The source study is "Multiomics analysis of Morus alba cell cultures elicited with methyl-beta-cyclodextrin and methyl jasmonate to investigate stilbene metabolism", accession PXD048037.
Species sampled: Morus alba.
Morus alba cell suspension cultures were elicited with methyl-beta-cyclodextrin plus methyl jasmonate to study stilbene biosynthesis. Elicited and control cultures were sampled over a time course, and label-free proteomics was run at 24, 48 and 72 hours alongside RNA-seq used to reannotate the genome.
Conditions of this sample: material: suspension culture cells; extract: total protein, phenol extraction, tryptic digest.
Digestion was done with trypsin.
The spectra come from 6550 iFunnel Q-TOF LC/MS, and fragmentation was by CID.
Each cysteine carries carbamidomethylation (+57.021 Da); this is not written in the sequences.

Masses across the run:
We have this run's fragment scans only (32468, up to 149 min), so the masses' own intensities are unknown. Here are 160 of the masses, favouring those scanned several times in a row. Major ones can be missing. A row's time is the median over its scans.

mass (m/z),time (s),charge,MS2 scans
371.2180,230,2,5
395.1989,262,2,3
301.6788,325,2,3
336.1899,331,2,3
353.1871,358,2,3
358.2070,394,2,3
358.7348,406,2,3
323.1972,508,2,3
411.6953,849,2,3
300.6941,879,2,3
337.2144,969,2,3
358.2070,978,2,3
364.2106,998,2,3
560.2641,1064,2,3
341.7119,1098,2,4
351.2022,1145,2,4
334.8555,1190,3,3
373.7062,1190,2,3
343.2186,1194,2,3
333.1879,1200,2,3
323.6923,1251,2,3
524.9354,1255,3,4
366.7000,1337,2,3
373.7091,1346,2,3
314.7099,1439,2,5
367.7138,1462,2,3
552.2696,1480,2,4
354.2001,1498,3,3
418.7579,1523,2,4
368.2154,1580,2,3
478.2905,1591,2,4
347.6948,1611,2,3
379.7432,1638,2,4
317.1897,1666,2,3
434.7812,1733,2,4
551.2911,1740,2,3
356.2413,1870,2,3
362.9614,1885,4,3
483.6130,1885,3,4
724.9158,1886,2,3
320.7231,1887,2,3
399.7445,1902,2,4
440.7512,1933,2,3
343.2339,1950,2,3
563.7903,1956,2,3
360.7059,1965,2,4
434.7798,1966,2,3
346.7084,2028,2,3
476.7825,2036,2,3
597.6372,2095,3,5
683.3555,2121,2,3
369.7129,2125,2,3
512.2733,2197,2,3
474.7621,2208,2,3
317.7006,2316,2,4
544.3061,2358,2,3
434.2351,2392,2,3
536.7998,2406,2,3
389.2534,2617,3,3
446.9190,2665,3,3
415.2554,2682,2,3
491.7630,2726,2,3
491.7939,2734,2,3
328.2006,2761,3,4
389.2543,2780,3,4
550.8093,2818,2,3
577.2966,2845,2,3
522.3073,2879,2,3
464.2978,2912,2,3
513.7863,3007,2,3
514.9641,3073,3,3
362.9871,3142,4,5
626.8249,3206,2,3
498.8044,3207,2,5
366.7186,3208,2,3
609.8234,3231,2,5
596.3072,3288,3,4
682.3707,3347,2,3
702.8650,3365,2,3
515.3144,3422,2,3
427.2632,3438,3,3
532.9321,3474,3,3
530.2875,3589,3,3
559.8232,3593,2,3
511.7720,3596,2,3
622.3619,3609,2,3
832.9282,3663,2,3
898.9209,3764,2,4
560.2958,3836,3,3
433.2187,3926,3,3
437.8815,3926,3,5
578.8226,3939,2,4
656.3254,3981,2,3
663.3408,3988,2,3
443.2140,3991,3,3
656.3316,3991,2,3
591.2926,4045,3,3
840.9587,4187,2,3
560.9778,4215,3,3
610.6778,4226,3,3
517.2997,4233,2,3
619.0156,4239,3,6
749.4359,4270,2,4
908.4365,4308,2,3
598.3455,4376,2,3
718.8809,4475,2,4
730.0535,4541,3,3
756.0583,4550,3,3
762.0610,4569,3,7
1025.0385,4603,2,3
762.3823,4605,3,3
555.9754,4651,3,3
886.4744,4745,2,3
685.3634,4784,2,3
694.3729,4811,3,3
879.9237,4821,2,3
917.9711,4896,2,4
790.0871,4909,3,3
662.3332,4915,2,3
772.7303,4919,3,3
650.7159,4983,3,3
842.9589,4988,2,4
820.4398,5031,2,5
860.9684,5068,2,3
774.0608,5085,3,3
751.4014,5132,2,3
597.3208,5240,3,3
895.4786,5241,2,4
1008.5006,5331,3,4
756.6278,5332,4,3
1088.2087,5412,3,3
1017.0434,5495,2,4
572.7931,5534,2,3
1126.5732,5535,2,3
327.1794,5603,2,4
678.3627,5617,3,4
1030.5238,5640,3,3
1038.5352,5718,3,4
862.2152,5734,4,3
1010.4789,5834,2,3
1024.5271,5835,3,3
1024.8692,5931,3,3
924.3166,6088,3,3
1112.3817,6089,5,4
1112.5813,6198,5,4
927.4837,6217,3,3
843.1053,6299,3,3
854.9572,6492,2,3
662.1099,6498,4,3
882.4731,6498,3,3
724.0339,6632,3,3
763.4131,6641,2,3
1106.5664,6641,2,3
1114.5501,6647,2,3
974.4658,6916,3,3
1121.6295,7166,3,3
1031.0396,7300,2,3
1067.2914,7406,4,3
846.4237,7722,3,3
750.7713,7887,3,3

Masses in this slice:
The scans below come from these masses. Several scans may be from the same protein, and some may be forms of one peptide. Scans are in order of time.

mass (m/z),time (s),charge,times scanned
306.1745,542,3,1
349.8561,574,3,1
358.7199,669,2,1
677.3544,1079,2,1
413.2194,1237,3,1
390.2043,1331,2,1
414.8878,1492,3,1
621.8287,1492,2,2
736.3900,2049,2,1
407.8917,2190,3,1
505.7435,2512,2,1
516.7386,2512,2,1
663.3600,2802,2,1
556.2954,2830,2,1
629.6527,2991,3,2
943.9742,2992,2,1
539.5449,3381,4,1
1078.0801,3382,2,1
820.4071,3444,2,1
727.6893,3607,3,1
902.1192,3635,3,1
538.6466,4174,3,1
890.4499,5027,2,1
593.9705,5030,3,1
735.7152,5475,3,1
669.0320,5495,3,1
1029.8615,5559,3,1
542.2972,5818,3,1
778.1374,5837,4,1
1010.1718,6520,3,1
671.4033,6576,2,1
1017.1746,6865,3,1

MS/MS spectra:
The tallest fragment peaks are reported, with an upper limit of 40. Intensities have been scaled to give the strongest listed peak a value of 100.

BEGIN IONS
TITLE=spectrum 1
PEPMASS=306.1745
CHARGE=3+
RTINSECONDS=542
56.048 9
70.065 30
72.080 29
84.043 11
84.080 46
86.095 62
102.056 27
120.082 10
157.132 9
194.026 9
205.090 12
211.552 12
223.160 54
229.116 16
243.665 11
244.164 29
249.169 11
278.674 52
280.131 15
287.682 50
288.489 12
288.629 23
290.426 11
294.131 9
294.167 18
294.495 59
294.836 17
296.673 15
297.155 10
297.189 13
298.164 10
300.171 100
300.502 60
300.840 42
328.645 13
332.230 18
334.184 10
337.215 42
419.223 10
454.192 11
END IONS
Ions assigned: 332.23 [y3], 223.16 [y4^2], 287.68 [y5^2], 337.22 [y6^2], 278.67 [y5-H2O^2], 454.19 [b4-H2O], 102.06 [a1], 300.17 [parent-H2O^3], 300.50 [parent-NH3^3], 72.08 [imm(V)], 84.04 [imm(E-H2O)], 84.08 [imm(K-NH3)], 86.10 [imm(L/I)]
Best candidate: ENVEIGKK - 0.85

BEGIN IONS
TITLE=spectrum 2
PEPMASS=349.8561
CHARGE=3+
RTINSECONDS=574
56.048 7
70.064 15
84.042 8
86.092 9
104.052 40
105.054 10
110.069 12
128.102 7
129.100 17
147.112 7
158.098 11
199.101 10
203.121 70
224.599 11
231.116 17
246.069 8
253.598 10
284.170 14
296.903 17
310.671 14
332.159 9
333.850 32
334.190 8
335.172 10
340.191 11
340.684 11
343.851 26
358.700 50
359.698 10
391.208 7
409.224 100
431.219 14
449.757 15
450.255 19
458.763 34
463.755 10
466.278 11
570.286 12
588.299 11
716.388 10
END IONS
Ions assigned: 147.11 [y1], 716.39 [y7], 358.70 [y7^2], 409.22 [y8^2], 458.76 [y9^2], 231.12 [b2], 332.16 [b3], 449.76 [y9-H2O^2], 203.12 [a2], 343.85 [parent-H2O^3], 570.29 [internal-PGSEAK], 70.06 [imm(P)], 104.05 [imm(M)], 105.05 [imm(M) iso1]
Best candidate: MVTPGSEAKK - 0.40

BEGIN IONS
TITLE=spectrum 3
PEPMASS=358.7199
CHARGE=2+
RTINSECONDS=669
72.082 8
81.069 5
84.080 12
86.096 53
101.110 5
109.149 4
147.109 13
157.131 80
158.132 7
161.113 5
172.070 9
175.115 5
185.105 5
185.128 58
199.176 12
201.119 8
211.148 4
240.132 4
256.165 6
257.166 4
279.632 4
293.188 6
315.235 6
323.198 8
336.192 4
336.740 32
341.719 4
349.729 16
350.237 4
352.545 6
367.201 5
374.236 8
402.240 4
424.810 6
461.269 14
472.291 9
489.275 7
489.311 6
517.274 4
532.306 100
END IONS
Ions assigned: 147.11 [y1], 374.24 [y3], 461.27 [y4], 532.31 [y5], 323.20 [y6^2], 185.13 [b2], 256.17 [b3], 157.13 [a2], 72.08 [imm(V)], 84.08 [imm(K-NH3)], 86.10 [imm(L/I)]
Best candidate: ALASVQK - 0.80

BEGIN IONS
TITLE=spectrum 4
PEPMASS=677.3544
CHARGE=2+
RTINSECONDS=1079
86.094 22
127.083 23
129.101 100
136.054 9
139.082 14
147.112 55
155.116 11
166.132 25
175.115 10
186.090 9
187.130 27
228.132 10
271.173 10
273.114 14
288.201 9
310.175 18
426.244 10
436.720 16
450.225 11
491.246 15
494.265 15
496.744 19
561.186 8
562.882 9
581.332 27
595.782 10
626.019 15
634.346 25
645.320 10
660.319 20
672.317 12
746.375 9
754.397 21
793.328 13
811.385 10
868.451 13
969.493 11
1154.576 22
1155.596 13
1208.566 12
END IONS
Ions assigned: 147.11 [y1], 310.18 [y2], 581.33 [y5], 969.49 [y9], 1154.58 [y11], 271.17 [b3], 129.10 [y1-H2O], 868.45 [b9-H2O], 595.78 [b12-NH3^2], 86.09 [imm(L/I)]
Best candidate: AKANSEATLGTYK - 0.99

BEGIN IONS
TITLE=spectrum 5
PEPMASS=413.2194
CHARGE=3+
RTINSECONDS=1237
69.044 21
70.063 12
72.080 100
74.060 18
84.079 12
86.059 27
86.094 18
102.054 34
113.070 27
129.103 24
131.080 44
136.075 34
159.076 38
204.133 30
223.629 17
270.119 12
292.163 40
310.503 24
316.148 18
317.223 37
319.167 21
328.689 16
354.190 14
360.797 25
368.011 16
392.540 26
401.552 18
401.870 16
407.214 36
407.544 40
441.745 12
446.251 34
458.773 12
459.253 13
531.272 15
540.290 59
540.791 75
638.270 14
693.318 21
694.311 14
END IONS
Ions assigned: 74.06 [y1^2], 204.13 [y2], 540.29 [y9^2], 159.08 [b2], 693.32 [b6], 129.10 [y1-H2O], 131.08 [a2], 407.21 [parent-H2O^3], 407.54 [parent-NH3^3], 292.16 [internal-YK], 72.08 [imm(V)], 84.08 [imm(K-NH3)], 86.09 [imm(L/I)], 102.05 [imm(E)], 136.08 [imm(Y)], 540.79 [y9^2 iso1]
Best candidate: GTYKENVEIGK - 0.98

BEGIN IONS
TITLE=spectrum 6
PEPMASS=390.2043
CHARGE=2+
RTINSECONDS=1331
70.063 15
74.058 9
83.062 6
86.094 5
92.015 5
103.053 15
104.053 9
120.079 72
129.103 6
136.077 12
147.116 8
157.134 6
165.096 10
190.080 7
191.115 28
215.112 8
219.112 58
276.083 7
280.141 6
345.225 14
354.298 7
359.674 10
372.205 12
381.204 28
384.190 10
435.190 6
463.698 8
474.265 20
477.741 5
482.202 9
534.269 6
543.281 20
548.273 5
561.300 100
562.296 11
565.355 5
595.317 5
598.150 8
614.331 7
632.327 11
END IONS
Ions assigned: 345.23 [y3], 474.27 [y4], 561.30 [y5], 632.33 [y6], 219.11 [b2], 435.19 [b4], 548.27 [b5], 215.11 [y2-NH3], 543.28 [y5-H2O], 614.33 [y6-H2O], 191.12 [a2], 381.20 [parent-H2O^2], 86.09 [imm(L/I)], 120.08 [imm(F)]
Best candidate: FASELGR - 0.98

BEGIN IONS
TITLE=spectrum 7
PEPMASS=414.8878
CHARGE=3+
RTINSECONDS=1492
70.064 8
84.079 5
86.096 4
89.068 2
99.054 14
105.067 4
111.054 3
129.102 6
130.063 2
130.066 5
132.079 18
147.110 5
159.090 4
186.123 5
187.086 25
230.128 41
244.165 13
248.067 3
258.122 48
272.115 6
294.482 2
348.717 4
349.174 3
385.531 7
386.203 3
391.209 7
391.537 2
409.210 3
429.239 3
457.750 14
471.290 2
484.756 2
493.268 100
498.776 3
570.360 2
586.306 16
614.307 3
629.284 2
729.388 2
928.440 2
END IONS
Ions assigned: 244.17 [y2], 471.29 [y4], 429.24 [y7^2], 457.75 [y8^2], 493.27 [y9^2], 586.31 [y10^2], 391.21 [y10^3], 258.12 [b2], 129.10 [y1-H2O], 484.76 [y9-NH3^2], 230.13 [a2], 409.21 [parent-NH3^3], 186.12 [internal-GK], 386.20 [internal-AGKE], 70.06 [imm(P)], 86.10 [imm(L/I)], 159.09 [imm(W)]
Best candidate: AWAGKEENIPK - 0.99

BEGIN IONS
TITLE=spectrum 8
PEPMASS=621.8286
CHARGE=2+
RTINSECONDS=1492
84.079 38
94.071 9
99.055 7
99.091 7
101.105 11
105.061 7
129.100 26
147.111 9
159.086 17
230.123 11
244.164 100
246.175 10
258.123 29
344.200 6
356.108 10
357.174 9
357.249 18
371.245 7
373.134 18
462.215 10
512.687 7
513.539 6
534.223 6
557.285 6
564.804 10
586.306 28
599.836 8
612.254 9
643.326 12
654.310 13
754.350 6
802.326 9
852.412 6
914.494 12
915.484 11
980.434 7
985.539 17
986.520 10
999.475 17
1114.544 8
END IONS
The same neutral mass as scan 7, in a different charge state and at about the same time. Recurring here: that scan's b2, y2 and y10^2.
Ions assigned: 147.11 [y1], 244.16 [y2], 357.25 [y3], 914.49 [y8], 985.54 [y9], 586.31 [y10^2], 258.12 [b2], 643.33 [b6], 999.48 [b9], 754.35 [b7-H2O], 357.17 [internal-ENI], 373.13 [internal-EEN]
Best candidate: AWAGKEENIPK - 0.99

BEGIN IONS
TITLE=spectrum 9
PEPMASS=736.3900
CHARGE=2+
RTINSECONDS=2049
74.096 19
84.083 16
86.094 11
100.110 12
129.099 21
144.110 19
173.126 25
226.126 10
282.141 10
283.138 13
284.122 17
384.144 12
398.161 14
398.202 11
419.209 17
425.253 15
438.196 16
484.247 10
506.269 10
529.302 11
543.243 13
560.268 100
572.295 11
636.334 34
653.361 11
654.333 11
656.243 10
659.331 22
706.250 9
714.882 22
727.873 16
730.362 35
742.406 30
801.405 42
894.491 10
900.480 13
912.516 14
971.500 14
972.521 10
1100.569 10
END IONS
Ions assigned: 560.27 [y5], 659.33 [y6], 730.36 [y7], 801.41 [y8], 900.48 [y9], 971.50 [y10], 1100.57 [y11], 636.33 [y12^2], 572.30 [b5], 742.41 [b7], 912.52 [b9], 543.24 [y5-NH3], 484.25 [b4-NH3], 653.36 [b6-H2O], 894.49 [b9-H2O], 654.33 [b13-H2O^2], 173.13 [a2], 727.87 [parent-NH3^2]
Best candidate: TVK[+43.0058]EAVAAVPDNSK - 0.85

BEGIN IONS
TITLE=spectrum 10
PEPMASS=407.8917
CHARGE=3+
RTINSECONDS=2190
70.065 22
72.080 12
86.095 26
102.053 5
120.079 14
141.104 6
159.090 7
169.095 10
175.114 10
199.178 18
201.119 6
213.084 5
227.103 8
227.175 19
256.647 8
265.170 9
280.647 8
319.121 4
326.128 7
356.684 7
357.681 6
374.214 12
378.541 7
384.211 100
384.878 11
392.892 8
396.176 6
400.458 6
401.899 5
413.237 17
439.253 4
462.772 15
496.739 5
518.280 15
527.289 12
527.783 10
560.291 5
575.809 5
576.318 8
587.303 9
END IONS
Ions assigned: 175.11 [y1], 256.65 [y4^2], 356.68 [y6^2], 413.24 [y7^2], 462.77 [y8^2], 527.29 [y9^2], 575.81 [y10^2], 384.21 [y10^3], 169.10 [b2], 518.28 [y9-H2O^2], 141.10 [a2], 439.25 [internal-PEVI], 70.07 [imm(P)], 72.08 [imm(V)], 86.10 [imm(L/I)], 102.05 [imm(E)]
Best candidate: APEVIAEHTVR - 0.99

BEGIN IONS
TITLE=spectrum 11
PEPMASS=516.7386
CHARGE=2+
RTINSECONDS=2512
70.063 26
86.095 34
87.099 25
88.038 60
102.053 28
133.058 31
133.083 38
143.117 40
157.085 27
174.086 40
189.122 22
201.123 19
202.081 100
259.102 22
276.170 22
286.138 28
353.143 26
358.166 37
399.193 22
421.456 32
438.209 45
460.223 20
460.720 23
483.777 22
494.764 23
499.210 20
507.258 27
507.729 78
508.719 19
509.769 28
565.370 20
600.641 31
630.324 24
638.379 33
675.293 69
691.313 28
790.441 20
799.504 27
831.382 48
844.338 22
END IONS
Ions assigned: none made
Best candidate: unknown

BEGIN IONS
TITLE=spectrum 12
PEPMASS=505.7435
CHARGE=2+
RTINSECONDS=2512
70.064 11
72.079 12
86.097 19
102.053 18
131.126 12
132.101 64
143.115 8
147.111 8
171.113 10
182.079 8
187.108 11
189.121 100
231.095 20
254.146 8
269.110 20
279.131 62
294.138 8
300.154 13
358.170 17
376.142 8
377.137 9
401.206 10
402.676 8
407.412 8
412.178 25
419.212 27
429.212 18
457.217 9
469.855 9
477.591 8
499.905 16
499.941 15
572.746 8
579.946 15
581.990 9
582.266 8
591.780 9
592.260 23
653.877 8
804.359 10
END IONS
Ions assigned: 132.10 [y1], 189.12 [y2], 419.21 [y4], 582.27 [y5], 358.17 [b4], 429.21 [b5], 592.26 [b6], 171.11 [y2-H2O], 300.15 [y3-H2O], 401.21 [y4-H2O], 412.18 [b5-NH3], 804.36 [b8-H2O], 231.10 [internal-TE], 72.08 [imm(V)], 86.10 [imm(L/I)], 102.05 [imm(E)]
Best candidate: NSGVAYTEGL - 0.99

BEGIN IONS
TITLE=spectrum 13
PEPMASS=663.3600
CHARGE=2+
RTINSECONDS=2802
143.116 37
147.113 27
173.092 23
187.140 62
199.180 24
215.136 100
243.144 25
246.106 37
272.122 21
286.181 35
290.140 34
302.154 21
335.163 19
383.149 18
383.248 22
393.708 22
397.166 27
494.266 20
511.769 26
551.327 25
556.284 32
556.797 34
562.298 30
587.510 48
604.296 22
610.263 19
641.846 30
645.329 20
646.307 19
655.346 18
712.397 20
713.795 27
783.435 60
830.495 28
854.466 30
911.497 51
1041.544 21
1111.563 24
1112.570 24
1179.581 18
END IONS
Ions assigned: 147.11 [y1], 712.40 [y6], 783.44 [y7], 854.47 [y8], 911.50 [y9], 1111.56 [y11], 556.28 [y11^2], 215.14 [b2], 286.18 [b3], 1179.58 [b12], 511.77 [y10-H2O^2], 187.14 [a2], 272.12 [internal-AAE], 1112.57 [y11 iso1]
Best candidate: TLAEGAAESLHVK - 0.99

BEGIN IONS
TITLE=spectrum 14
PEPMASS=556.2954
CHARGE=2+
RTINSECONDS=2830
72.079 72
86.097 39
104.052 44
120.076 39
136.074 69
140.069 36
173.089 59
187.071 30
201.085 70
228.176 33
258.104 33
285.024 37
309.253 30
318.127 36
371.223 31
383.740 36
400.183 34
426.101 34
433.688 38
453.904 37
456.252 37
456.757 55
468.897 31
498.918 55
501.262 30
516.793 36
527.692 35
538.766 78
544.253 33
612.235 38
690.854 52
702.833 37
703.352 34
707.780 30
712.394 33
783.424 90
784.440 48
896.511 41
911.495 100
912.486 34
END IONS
Ions assigned: none made
Best candidate: no reliable match

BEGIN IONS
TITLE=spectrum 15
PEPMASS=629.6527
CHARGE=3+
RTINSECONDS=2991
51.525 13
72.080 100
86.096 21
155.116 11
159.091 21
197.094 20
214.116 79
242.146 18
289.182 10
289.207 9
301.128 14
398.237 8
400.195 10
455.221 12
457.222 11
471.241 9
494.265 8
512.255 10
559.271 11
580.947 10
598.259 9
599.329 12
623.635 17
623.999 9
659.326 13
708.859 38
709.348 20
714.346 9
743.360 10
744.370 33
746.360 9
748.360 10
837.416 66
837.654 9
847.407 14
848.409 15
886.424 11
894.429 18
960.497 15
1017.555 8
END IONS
Ions assigned: 659.33 [y6], 746.36 [y7], 847.41 [y8], 960.50 [y9], 708.86 [y13^2], 744.37 [y14^2], 837.42 [y15^2], 894.43 [y16^2], 214.12 [b2], 400.20 [b3], 197.09 [b2-NH3], 455.22 [b8-H2O^2], 512.26 [b9-NH3^2], 623.64 [parent-H2O^3], 301.13 [internal-NW], 72.08 [imm(V)], 86.10 [imm(L/I)], 159.09 [imm(W)], 848.41 [y8 iso1]
Best candidate: VNWAGYHVITSPSEAQK - 0.99

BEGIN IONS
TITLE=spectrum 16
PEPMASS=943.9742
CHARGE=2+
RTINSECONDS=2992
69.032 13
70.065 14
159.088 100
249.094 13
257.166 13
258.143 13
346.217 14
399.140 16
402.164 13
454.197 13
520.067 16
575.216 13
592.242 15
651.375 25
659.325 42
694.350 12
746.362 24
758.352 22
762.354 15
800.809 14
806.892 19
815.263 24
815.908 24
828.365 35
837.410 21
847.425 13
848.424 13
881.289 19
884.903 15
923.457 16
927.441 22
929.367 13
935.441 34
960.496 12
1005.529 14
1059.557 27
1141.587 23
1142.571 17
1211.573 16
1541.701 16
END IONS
Same neutral mass as scan 15, in a different charge state and at about the same time. Recurring here: scan 15's y6, y7, y8, y9 and y15^2.
Ions assigned: 659.33 [y6], 746.36 [y7], 847.43 [y8], 960.50 [y9], 1059.56 [y10], 837.41 [y15^2], 828.37 [b7], 927.44 [b8], 1141.59 [b10], 1541.70 [b14], 806.89 [b15^2], 258.14 [y2-NH3], 454.20 [b4-NH3], 1211.57 [b11-NH3], 762.35 [b14-H2O^2], 935.44 [parent-NH3^2], 70.07 [imm(P)], 159.09 [imm(W)], 848.42 [y8 iso1]
Best candidate: VNWAGYHVITSPSEAQK - 0.90

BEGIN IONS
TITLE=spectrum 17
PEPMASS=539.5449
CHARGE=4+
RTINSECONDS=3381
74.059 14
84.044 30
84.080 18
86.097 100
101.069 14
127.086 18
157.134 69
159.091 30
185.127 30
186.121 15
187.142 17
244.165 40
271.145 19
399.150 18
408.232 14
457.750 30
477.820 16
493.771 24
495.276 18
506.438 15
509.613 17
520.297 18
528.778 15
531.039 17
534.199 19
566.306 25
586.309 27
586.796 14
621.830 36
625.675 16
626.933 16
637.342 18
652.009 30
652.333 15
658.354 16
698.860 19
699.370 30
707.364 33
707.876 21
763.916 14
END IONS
Ions assigned: 74.06 [y1^2], 244.17 [y2], 457.75 [y8^2], 586.31 [y10^2], 621.83 [y11^2], 707.36 [y12^2], 763.92 [y13^2], 509.61 [y13^3], 185.13 [b2], 698.86 [y12-NH3^2], 157.13 [a2], 186.12 [internal-GK], 84.04 [imm(E-H2O)], 84.08 [imm(K-NH3)], 86.10 [imm(L/I)], 101.07 [imm(Q)], 159.09 [imm(W)]
Best candidate: ALQQSTLK[+43.0058]AWAGKEENIPK - 0.40

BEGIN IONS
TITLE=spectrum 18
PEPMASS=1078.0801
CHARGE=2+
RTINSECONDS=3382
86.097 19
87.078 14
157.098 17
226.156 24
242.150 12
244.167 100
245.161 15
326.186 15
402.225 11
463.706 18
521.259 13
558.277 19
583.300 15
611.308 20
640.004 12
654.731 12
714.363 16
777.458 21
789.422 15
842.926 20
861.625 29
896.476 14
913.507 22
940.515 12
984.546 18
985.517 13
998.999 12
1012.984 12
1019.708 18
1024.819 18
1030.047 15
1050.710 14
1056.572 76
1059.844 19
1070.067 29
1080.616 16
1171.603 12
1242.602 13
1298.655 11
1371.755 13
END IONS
Ions assigned: 244.17 [y2], 985.52 [y9], 1171.60 [y10], 913.51 [b8], 984.55 [b9], 842.93 [b15^2], 226.16 [y2-H2O], 583.30 [y5-NH3], 611.31 [b6-H2O], 896.48 [b8-NH3], 86.10 [imm(L/I)]
Best candidate: ALQQSTLK[+43.0058]AWAGKEENIPK - 0.40

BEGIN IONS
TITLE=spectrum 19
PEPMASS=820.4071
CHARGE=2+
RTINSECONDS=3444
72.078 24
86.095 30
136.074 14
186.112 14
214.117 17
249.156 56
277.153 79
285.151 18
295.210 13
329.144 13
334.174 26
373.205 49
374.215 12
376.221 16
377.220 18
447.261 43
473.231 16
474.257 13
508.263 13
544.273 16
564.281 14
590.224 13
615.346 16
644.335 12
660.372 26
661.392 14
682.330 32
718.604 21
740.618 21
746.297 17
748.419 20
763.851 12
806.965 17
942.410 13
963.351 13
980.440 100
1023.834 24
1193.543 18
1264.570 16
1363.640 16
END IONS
Ions assigned: 373.21 [y3], 474.26 [y4], 980.44 [y8], 1193.54 [y10], 1264.57 [y11], 1363.64 [y12], 682.33 [y12^2], 763.85 [y13^2], 277.15 [b2], 376.22 [b3], 447.26 [b4], 660.37 [b6], 544.27 [b5-NH3], 249.16 [a2], 214.12 [internal-NV], 334.17 [internal-YVA], 72.08 [imm(V)], 86.10 [imm(L/I)], 136.07 [imm(Y)]
Best candidate: IYVANVPYDMTPEK - 0.99

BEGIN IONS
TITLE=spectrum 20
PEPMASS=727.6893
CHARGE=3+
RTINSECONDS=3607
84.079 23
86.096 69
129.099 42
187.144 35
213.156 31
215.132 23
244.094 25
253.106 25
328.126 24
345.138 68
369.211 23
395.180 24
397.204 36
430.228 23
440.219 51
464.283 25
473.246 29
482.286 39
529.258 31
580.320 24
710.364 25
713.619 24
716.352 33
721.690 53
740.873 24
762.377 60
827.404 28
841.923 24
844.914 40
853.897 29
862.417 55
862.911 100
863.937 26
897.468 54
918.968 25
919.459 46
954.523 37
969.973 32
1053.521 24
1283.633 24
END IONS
Ions assigned: 473.25 [y3], 762.38 [y13^2], 862.42 [y15^2], 918.97 [y16^2], 244.09 [b3], 345.14 [b4], 529.26 [b6], 853.90 [y15-NH3^2], 1053.52 [y19-H2O^2], 440.22 [b5-H2O], 721.69 [parent-H2O^3], 86.10 [imm(L/I)]
Best candidate: GDATLAEGAAESLHVK[+43.0058]DYKY - 0.20; GDATLAEGAAESLHVKDYK[+43.0058]Y - 0.10
The peaks do not settle the modification site.

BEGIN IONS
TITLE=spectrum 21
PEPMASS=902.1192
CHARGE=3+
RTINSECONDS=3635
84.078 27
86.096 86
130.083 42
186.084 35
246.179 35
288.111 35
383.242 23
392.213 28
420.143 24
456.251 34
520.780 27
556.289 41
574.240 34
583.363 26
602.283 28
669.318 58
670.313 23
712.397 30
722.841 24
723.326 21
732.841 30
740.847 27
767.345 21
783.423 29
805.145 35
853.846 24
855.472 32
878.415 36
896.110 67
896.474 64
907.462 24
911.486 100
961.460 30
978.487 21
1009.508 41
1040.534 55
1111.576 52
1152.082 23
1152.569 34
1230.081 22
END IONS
Relative to scan 13, this peptide measures about 1378.63 Da heavier. Recurring here: that scan's y6, y7, y9, y11 and y11^2.
Ions assigned: 246.18 [y2], 383.24 [y3], 583.36 [y5], 712.40 [y6], 783.42 [y7], 911.49 [y9], 456.25 [y9^2], 1040.53 [y10], 520.78 [y10^2], 1111.58 [y11], 556.29 [y11^2], 1009.51 [y20^2], 1152.08 [y23^2], 186.08 [b2], 574.24 [b6], 740.85 [b15^2], 961.46 [b20^2], 1230.08 [b25^2], 669.32 [b7-H2O], 670.31 [b7-NH3], 1152.57 [b24-H2O^2], 896.11 [parent-H2O^3], 86.10 [imm(L/I)]
Best candidate: ANSEATLGTYKGDATLAEGAAESLHVK - 0.99

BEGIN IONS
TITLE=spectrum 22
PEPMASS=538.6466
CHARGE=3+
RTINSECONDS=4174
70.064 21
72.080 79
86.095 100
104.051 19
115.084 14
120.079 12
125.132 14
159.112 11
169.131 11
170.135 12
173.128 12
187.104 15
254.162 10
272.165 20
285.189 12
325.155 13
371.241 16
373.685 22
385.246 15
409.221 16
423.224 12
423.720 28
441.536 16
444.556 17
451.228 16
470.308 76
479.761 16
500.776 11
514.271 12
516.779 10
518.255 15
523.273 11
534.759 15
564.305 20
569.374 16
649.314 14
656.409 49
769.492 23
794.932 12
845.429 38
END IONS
Ions assigned: none made
Best candidate: unassigned

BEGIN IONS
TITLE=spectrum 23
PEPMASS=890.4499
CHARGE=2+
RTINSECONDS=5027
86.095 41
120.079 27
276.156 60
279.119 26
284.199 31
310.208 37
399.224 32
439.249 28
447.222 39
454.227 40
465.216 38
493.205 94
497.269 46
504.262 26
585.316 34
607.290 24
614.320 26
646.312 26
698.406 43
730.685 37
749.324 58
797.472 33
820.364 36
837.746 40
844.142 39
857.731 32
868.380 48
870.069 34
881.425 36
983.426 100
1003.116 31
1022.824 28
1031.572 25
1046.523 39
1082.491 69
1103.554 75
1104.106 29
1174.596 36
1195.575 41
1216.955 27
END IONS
Ions assigned: 276.16 [y2], 504.26 [y4], 1046.52 [y10], 1103.55 [y11], 1174.60 [y12], 279.12 [b2], 493.21 [b4], 465.22 [a4], 881.43 [parent-H2O^2], 399.22 [internal-DVIA], 86.10 [imm(L/I)], 120.08 [imm(F)]
Best candidate: FMDVIAGSGDVLADIEK - 0.90

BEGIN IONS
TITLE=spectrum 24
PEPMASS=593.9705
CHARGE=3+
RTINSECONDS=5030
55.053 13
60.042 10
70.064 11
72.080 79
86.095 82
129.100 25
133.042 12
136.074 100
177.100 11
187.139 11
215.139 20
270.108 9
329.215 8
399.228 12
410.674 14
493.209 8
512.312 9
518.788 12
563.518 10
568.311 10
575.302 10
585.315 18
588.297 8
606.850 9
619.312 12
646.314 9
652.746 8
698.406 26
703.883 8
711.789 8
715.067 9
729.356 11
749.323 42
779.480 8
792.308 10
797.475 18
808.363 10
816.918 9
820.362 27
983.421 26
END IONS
Ions assigned: 575.30 [y5], 816.92 [y16^2], 493.21 [b4], 588.30 [parent-NH3^3], 72.08 [imm(V)], 86.10 [imm(L/I)]
Best candidate: FMDVIAGSGDVLADIEK - 0.60

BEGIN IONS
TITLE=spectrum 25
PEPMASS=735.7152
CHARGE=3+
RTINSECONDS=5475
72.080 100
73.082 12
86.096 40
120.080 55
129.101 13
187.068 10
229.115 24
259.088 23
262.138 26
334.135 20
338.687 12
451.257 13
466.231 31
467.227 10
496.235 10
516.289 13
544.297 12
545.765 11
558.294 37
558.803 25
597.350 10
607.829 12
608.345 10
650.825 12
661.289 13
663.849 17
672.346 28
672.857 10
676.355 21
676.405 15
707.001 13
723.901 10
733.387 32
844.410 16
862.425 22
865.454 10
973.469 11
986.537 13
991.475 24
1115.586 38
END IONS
Ions assigned: 262.14 [y2], 466.23 [y4], 676.36 [y6], 338.69 [y6^2], 733.39 [y7], 862.43 [y8], 991.48 [y9], 496.24 [y9^2], 545.77 [y10^2], 986.54 [b9], 1115.59 [b10], 558.29 [b10^2], 607.83 [b11^2], 672.35 [b12^2], 129.10 [y1-H2O], 844.41 [y8-H2O], 973.47 [y9-H2O], 229.12 [internal-EV], 334.14 [internal-FGE], 72.08 [imm(V)], 86.10 [imm(L/I)], 120.08 [imm(F)], 73.08 [imm(V) iso1]
Best candidate: LLAHFSLFGEVEEGPLGFDK - 0.90

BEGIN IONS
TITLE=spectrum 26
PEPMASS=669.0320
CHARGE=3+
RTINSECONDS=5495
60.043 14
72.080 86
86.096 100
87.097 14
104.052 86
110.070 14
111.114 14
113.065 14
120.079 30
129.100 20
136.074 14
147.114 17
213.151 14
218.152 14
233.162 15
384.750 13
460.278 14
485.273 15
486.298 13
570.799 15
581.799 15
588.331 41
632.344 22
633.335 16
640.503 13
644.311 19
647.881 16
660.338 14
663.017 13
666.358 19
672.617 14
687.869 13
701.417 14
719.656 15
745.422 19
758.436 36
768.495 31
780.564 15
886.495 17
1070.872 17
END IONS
Ions assigned: 147.11 [y1], 218.15 [y2], 460.28 [y4], 588.33 [y6], 701.42 [y7], 758.44 [y8], 886.50 [y9], 632.34 [b6], 745.42 [b7], 129.10 [y1-H2O], 233.16 [a2], 663.02 [parent-H2O^3], 72.08 [imm(V)], 86.10 [imm(L/I)], 104.05 [imm(M)], 120.08 [imm(F)]
Best candidate: LFASNVLVSGMQGLGAEIAK - 0.90

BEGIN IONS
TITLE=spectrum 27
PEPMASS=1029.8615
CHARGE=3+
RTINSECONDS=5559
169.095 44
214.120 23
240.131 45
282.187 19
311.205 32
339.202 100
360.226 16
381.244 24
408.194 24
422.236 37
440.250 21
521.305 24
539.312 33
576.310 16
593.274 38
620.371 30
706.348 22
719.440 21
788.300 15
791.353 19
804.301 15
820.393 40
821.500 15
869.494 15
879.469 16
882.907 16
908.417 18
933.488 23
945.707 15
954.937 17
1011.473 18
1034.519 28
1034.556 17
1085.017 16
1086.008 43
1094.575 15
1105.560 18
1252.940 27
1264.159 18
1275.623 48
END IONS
Ions assigned: 408.19 [y3], 593.27 [y5], 706.35 [y6], 820.39 [y7], 933.49 [y8], 1034.52 [y9], 1105.56 [y10], 882.91 [y16^2], 954.94 [y18^2], 1011.47 [y19^2], 1085.02 [y20^2], 440.25 [b5], 539.31 [b6], 422.24 [b5-H2O], 521.31 [b6-H2O], 240.13 [internal-PAA], 339.20 [internal-VPAA], 360.23 [internal-IVF]
Best candidate: TVPAAVPAIVFLSGGQSEEEATLNLNAM[+15.9949]NK - 0.90

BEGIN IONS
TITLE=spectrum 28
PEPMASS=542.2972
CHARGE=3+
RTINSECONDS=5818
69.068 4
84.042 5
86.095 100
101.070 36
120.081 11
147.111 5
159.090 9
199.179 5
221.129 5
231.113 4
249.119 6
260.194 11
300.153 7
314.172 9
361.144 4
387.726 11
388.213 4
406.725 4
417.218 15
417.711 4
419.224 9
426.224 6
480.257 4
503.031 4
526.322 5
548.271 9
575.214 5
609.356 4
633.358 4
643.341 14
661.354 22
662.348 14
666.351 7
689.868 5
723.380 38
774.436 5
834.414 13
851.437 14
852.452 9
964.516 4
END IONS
Ions assigned: 147.11 [y1], 260.19 [y2], 666.35 [y5], 723.38 [y6], 851.44 [y7], 426.22 [y7^2], 964.52 [y8], 249.12 [b2], 419.22 [b4], 548.27 [b5], 661.35 [b6], 774.44 [b7], 834.41 [y7-NH3], 417.71 [y7-NH3^2], 231.11 [b2-H2O], 643.34 [b6-H2O], 221.13 [a2], 633.36 [a6], 300.15 [internal-VAE], 314.17 [internal-AEL], 86.10 [imm(L/I)], 101.07 [imm(Q)], 120.08 [imm(F)], 159.09 [imm(W)]
Best candidate: FTVAELIQGGYWLK - 0.99

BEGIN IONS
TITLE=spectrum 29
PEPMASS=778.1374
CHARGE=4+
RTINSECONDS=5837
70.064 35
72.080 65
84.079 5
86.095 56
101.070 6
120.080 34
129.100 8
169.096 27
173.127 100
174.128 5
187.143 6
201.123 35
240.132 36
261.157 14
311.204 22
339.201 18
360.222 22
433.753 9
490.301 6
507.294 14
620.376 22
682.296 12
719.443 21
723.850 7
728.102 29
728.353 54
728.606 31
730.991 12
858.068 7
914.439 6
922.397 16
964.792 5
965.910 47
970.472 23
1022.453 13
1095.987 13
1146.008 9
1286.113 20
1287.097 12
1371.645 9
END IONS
Ions assigned: 261.16 [y2], 922.40 [y17^2], 965.91 [y18^2], 1022.45 [y19^2], 1095.99 [y20^2], 1286.11 [y24^2], 728.10 [y28^4], 201.12 [b2], 173.13 [a2], 169.10 [internal-PA], 339.20 [internal-VPAA], 507.29 [internal-PAAVPA], 70.06 [imm(P)], 72.08 [imm(V)], 86.10 [imm(L/I)], 101.07 [imm(Q)], 120.08 [imm(F)], 174.13 [a2 iso1], 728.35 [y28^4 iso1], 728.61 [y28^4 iso2]
Best candidate: TVPAAVPAIVFLSGGQSEEEATLNLNAMNK plus a calcium ion in place of two protons (+37.947 Da), site not determined - 0.40

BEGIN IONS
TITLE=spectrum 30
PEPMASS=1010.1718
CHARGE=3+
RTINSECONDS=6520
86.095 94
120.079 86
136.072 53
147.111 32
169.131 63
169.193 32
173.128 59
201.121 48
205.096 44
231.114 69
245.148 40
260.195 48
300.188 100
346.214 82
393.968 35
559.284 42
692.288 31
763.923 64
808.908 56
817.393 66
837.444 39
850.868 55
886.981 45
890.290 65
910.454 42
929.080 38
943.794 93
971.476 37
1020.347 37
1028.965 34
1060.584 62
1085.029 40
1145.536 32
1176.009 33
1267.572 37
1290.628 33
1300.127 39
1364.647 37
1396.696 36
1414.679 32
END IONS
Ions assigned: 147.11 [y1], 260.20 [y2], 817.39 [y14^2], 1414.68 [y25^2], 201.12 [b2], 300.19 [b3], 559.28 [b5], 1290.63 [y23-H2O^2], 1267.57 [b23-NH3^2], 173.13 [a2], 86.10 [imm(L/I)], 120.08 [imm(F)]
Best candidate: TVVMQSTIGDLIDPAGWAEWDKDFALK and a sodium ion in place of a proton (+21.982 Da), position not fixed by the fragments - 0.40

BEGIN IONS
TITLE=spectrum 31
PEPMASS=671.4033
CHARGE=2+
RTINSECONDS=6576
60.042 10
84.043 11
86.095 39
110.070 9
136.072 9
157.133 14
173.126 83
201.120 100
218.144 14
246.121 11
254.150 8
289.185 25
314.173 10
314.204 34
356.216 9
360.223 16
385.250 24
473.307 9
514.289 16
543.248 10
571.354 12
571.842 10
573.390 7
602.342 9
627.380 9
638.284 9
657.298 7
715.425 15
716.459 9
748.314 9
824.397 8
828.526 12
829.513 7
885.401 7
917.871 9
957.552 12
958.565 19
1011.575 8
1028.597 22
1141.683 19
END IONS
Ions assigned: 289.19 [y3], 360.22 [y4], 473.31 [y5], 602.34 [y6], 715.43 [y7], 828.53 [y8], 957.55 [y9], 1028.60 [y10], 1141.68 [y11], 571.35 [y11^2], 201.12 [b2], 314.20 [b3], 385.25 [b4], 514.29 [b5], 627.38 [b6], 1011.58 [y10-NH3], 173.13 [a2], 314.17 [internal-LAE], 356.22 [internal-EIL], 84.04 [imm(E-H2O)], 86.10 [imm(L/I)]
Best candidate: SILAEILEIAAAK - 0.99

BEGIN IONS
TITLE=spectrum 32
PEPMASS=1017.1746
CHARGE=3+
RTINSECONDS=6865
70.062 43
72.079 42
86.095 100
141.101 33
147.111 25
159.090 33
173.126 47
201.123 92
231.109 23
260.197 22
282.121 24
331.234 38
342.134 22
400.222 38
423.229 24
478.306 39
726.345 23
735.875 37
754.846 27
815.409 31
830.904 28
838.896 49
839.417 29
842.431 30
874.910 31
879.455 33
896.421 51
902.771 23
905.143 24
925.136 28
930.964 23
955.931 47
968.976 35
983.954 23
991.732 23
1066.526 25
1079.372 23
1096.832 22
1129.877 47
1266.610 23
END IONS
Ions assigned: none made
Best candidate: unidentified

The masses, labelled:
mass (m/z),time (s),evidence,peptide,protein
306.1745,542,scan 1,ENVEIGKK,Pectinesterase (W9S4J9)
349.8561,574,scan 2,MVTPGSEAKK (only a guess),"Fructose-bisphosphate aldolase (W9R450), if the peptide is right"
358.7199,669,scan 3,ALASVQK (uncertain),"E1 ubiquitin-activating enzyme (W9QQR2), if the peptide is right"
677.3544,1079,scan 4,AKANSEATLGTYK,Fructose-bisphosphate aldolase (W9R450)
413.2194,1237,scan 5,GTYKENVEIGK,Pectinesterase (W9S4J9)
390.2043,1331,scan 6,FASELGR,E1 ubiquitin-activating enzyme (W9QQR2)
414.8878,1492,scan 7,AWAGKEENIPK,Fructose-bisphosphate aldolase (W9R450)
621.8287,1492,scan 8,AWAGKEENIPK,Fructose-bisphosphate aldolase (W9R450)
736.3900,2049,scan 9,TVK[+43.0058]EAVAAVPDNSK,Pectinesterase (W9S4J9)
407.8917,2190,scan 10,APEVIAEHTVR,Fructose-bisphosphate aldolase (W9R450)
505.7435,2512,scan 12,NSGVAYTEGL,Pectinesterase (W9S4J9)
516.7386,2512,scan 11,not assigned,-
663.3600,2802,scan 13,TLAEGAAESLHVK,Fructose-bisphosphate aldolase (W9R450)
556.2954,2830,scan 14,not assigned,-
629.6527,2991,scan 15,VNWAGYHVITSPSEAQK,Pectinesterase (W9S4J9)
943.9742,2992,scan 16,VNWAGYHVITSPSEAQK,Pectinesterase (W9S4J9)
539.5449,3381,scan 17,ALQQSTLK[+43.0058]AWAGKEENIPK (only a guess),"Fructose-bisphosphate aldolase (W9R450), if the peptide is right"
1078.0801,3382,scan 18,ALQQSTLK[+43.0058]AWAGKEENIPK (only a guess),"Fructose-bisphosphate aldolase (W9R450), if the peptide is right"
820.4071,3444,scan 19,IYVANVPYDMTPEK,Uncharacterized RNA-binding protein (W9S9W6)
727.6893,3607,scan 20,GDATLAEGAAESLHVK[+43.0058]DYKY (only a guess),"Fructose-bisphosphate aldolase (W9R450), if the peptide is right"
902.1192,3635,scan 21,ANSEATLGTYKGDATLAEGAAESLHVK,Fructose-bisphosphate aldolase (W9R450)
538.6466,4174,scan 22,not assigned,-
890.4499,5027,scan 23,FMDVIAGSGDVLADIEK,Pleckstrin homology domain-containing family A member 8 (W9SBM5)
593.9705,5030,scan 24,FMDVIAGSGDVLADIEK (uncertain),"Pleckstrin homology domain-containing family A member 8 (W9SBM5), if the peptide is right"
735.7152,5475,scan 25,LLAHFSLFGEVEEGPLGFDK,Uncharacterized RNA-binding protein (W9S9W6)
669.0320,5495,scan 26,LFASNVLVSGMQGLGAEIAK,E1 ubiquitin-activating enzyme (W9QQR2)
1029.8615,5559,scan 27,TVPAAVPAIVFLSGGQSEEEATLNLNAM[+15.9949]NK,Fructose-bisphosphate aldolase (W9R450)
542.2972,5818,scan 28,FTVAELIQGGYWLK,Pectinesterase (W9S4J9)
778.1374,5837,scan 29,"TVPAAVPAIVFLSGGQSEEEATLNLNAMNK and a calcium ion in place of two protons (+37.947 Da), position not fixed by the fragments (only a guess)","Fructose-bisphosphate aldolase (W9R450), if the peptide is right"
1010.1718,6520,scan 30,TVVMQSTIGDLIDPAGWAEWDKDFALK with a sodium ion in place of a proton (+21.982 Da) (unlocalised) (only a guess),"Pectinesterase (W9S4J9), if the peptide is right"
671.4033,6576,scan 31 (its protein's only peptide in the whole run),SILAEILEIAAAK,Nuclear autoantigenic sperm protein (W9RUP5) (rests on one peptide)
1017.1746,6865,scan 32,not assigned,-

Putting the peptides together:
- Scans 1, 5, 9, 12, 15, 16 and 28: 6 peptides of Pectinesterase (L484_012896, W9S4J9, Morus notabilis). These scans cover residues 254-267, 277-288 and 512-552 of its 552 residues. Scan 30 may belong here too.
- Scans 4, 7, 8, 10, 13, 21 and 27: 6 peptides of Fructose-bisphosphate aldolase (L484_013807, W9R450, Morus notabilis). These scans cover residues 239-249, 254-283, 307-317 and 326-354 of its 358 residues. Scans 2, 17, 18, 20 and 29 may belong here too.
- Scans 6 and 26: 2 peptides of E1 ubiquitin-activating enzyme (L484_011695, W9QQR2, Morus notabilis). These scans cover residues 105-124 and 378-384 of its 1093 residues. Scan 3 may belong here too.
- Scans 19 and 25: 2 peptides of Uncharacterized RNA-binding protein (L484_018683, W9S9W6, Morus notabilis). These scans cover residues 173-206 of its 416 residues.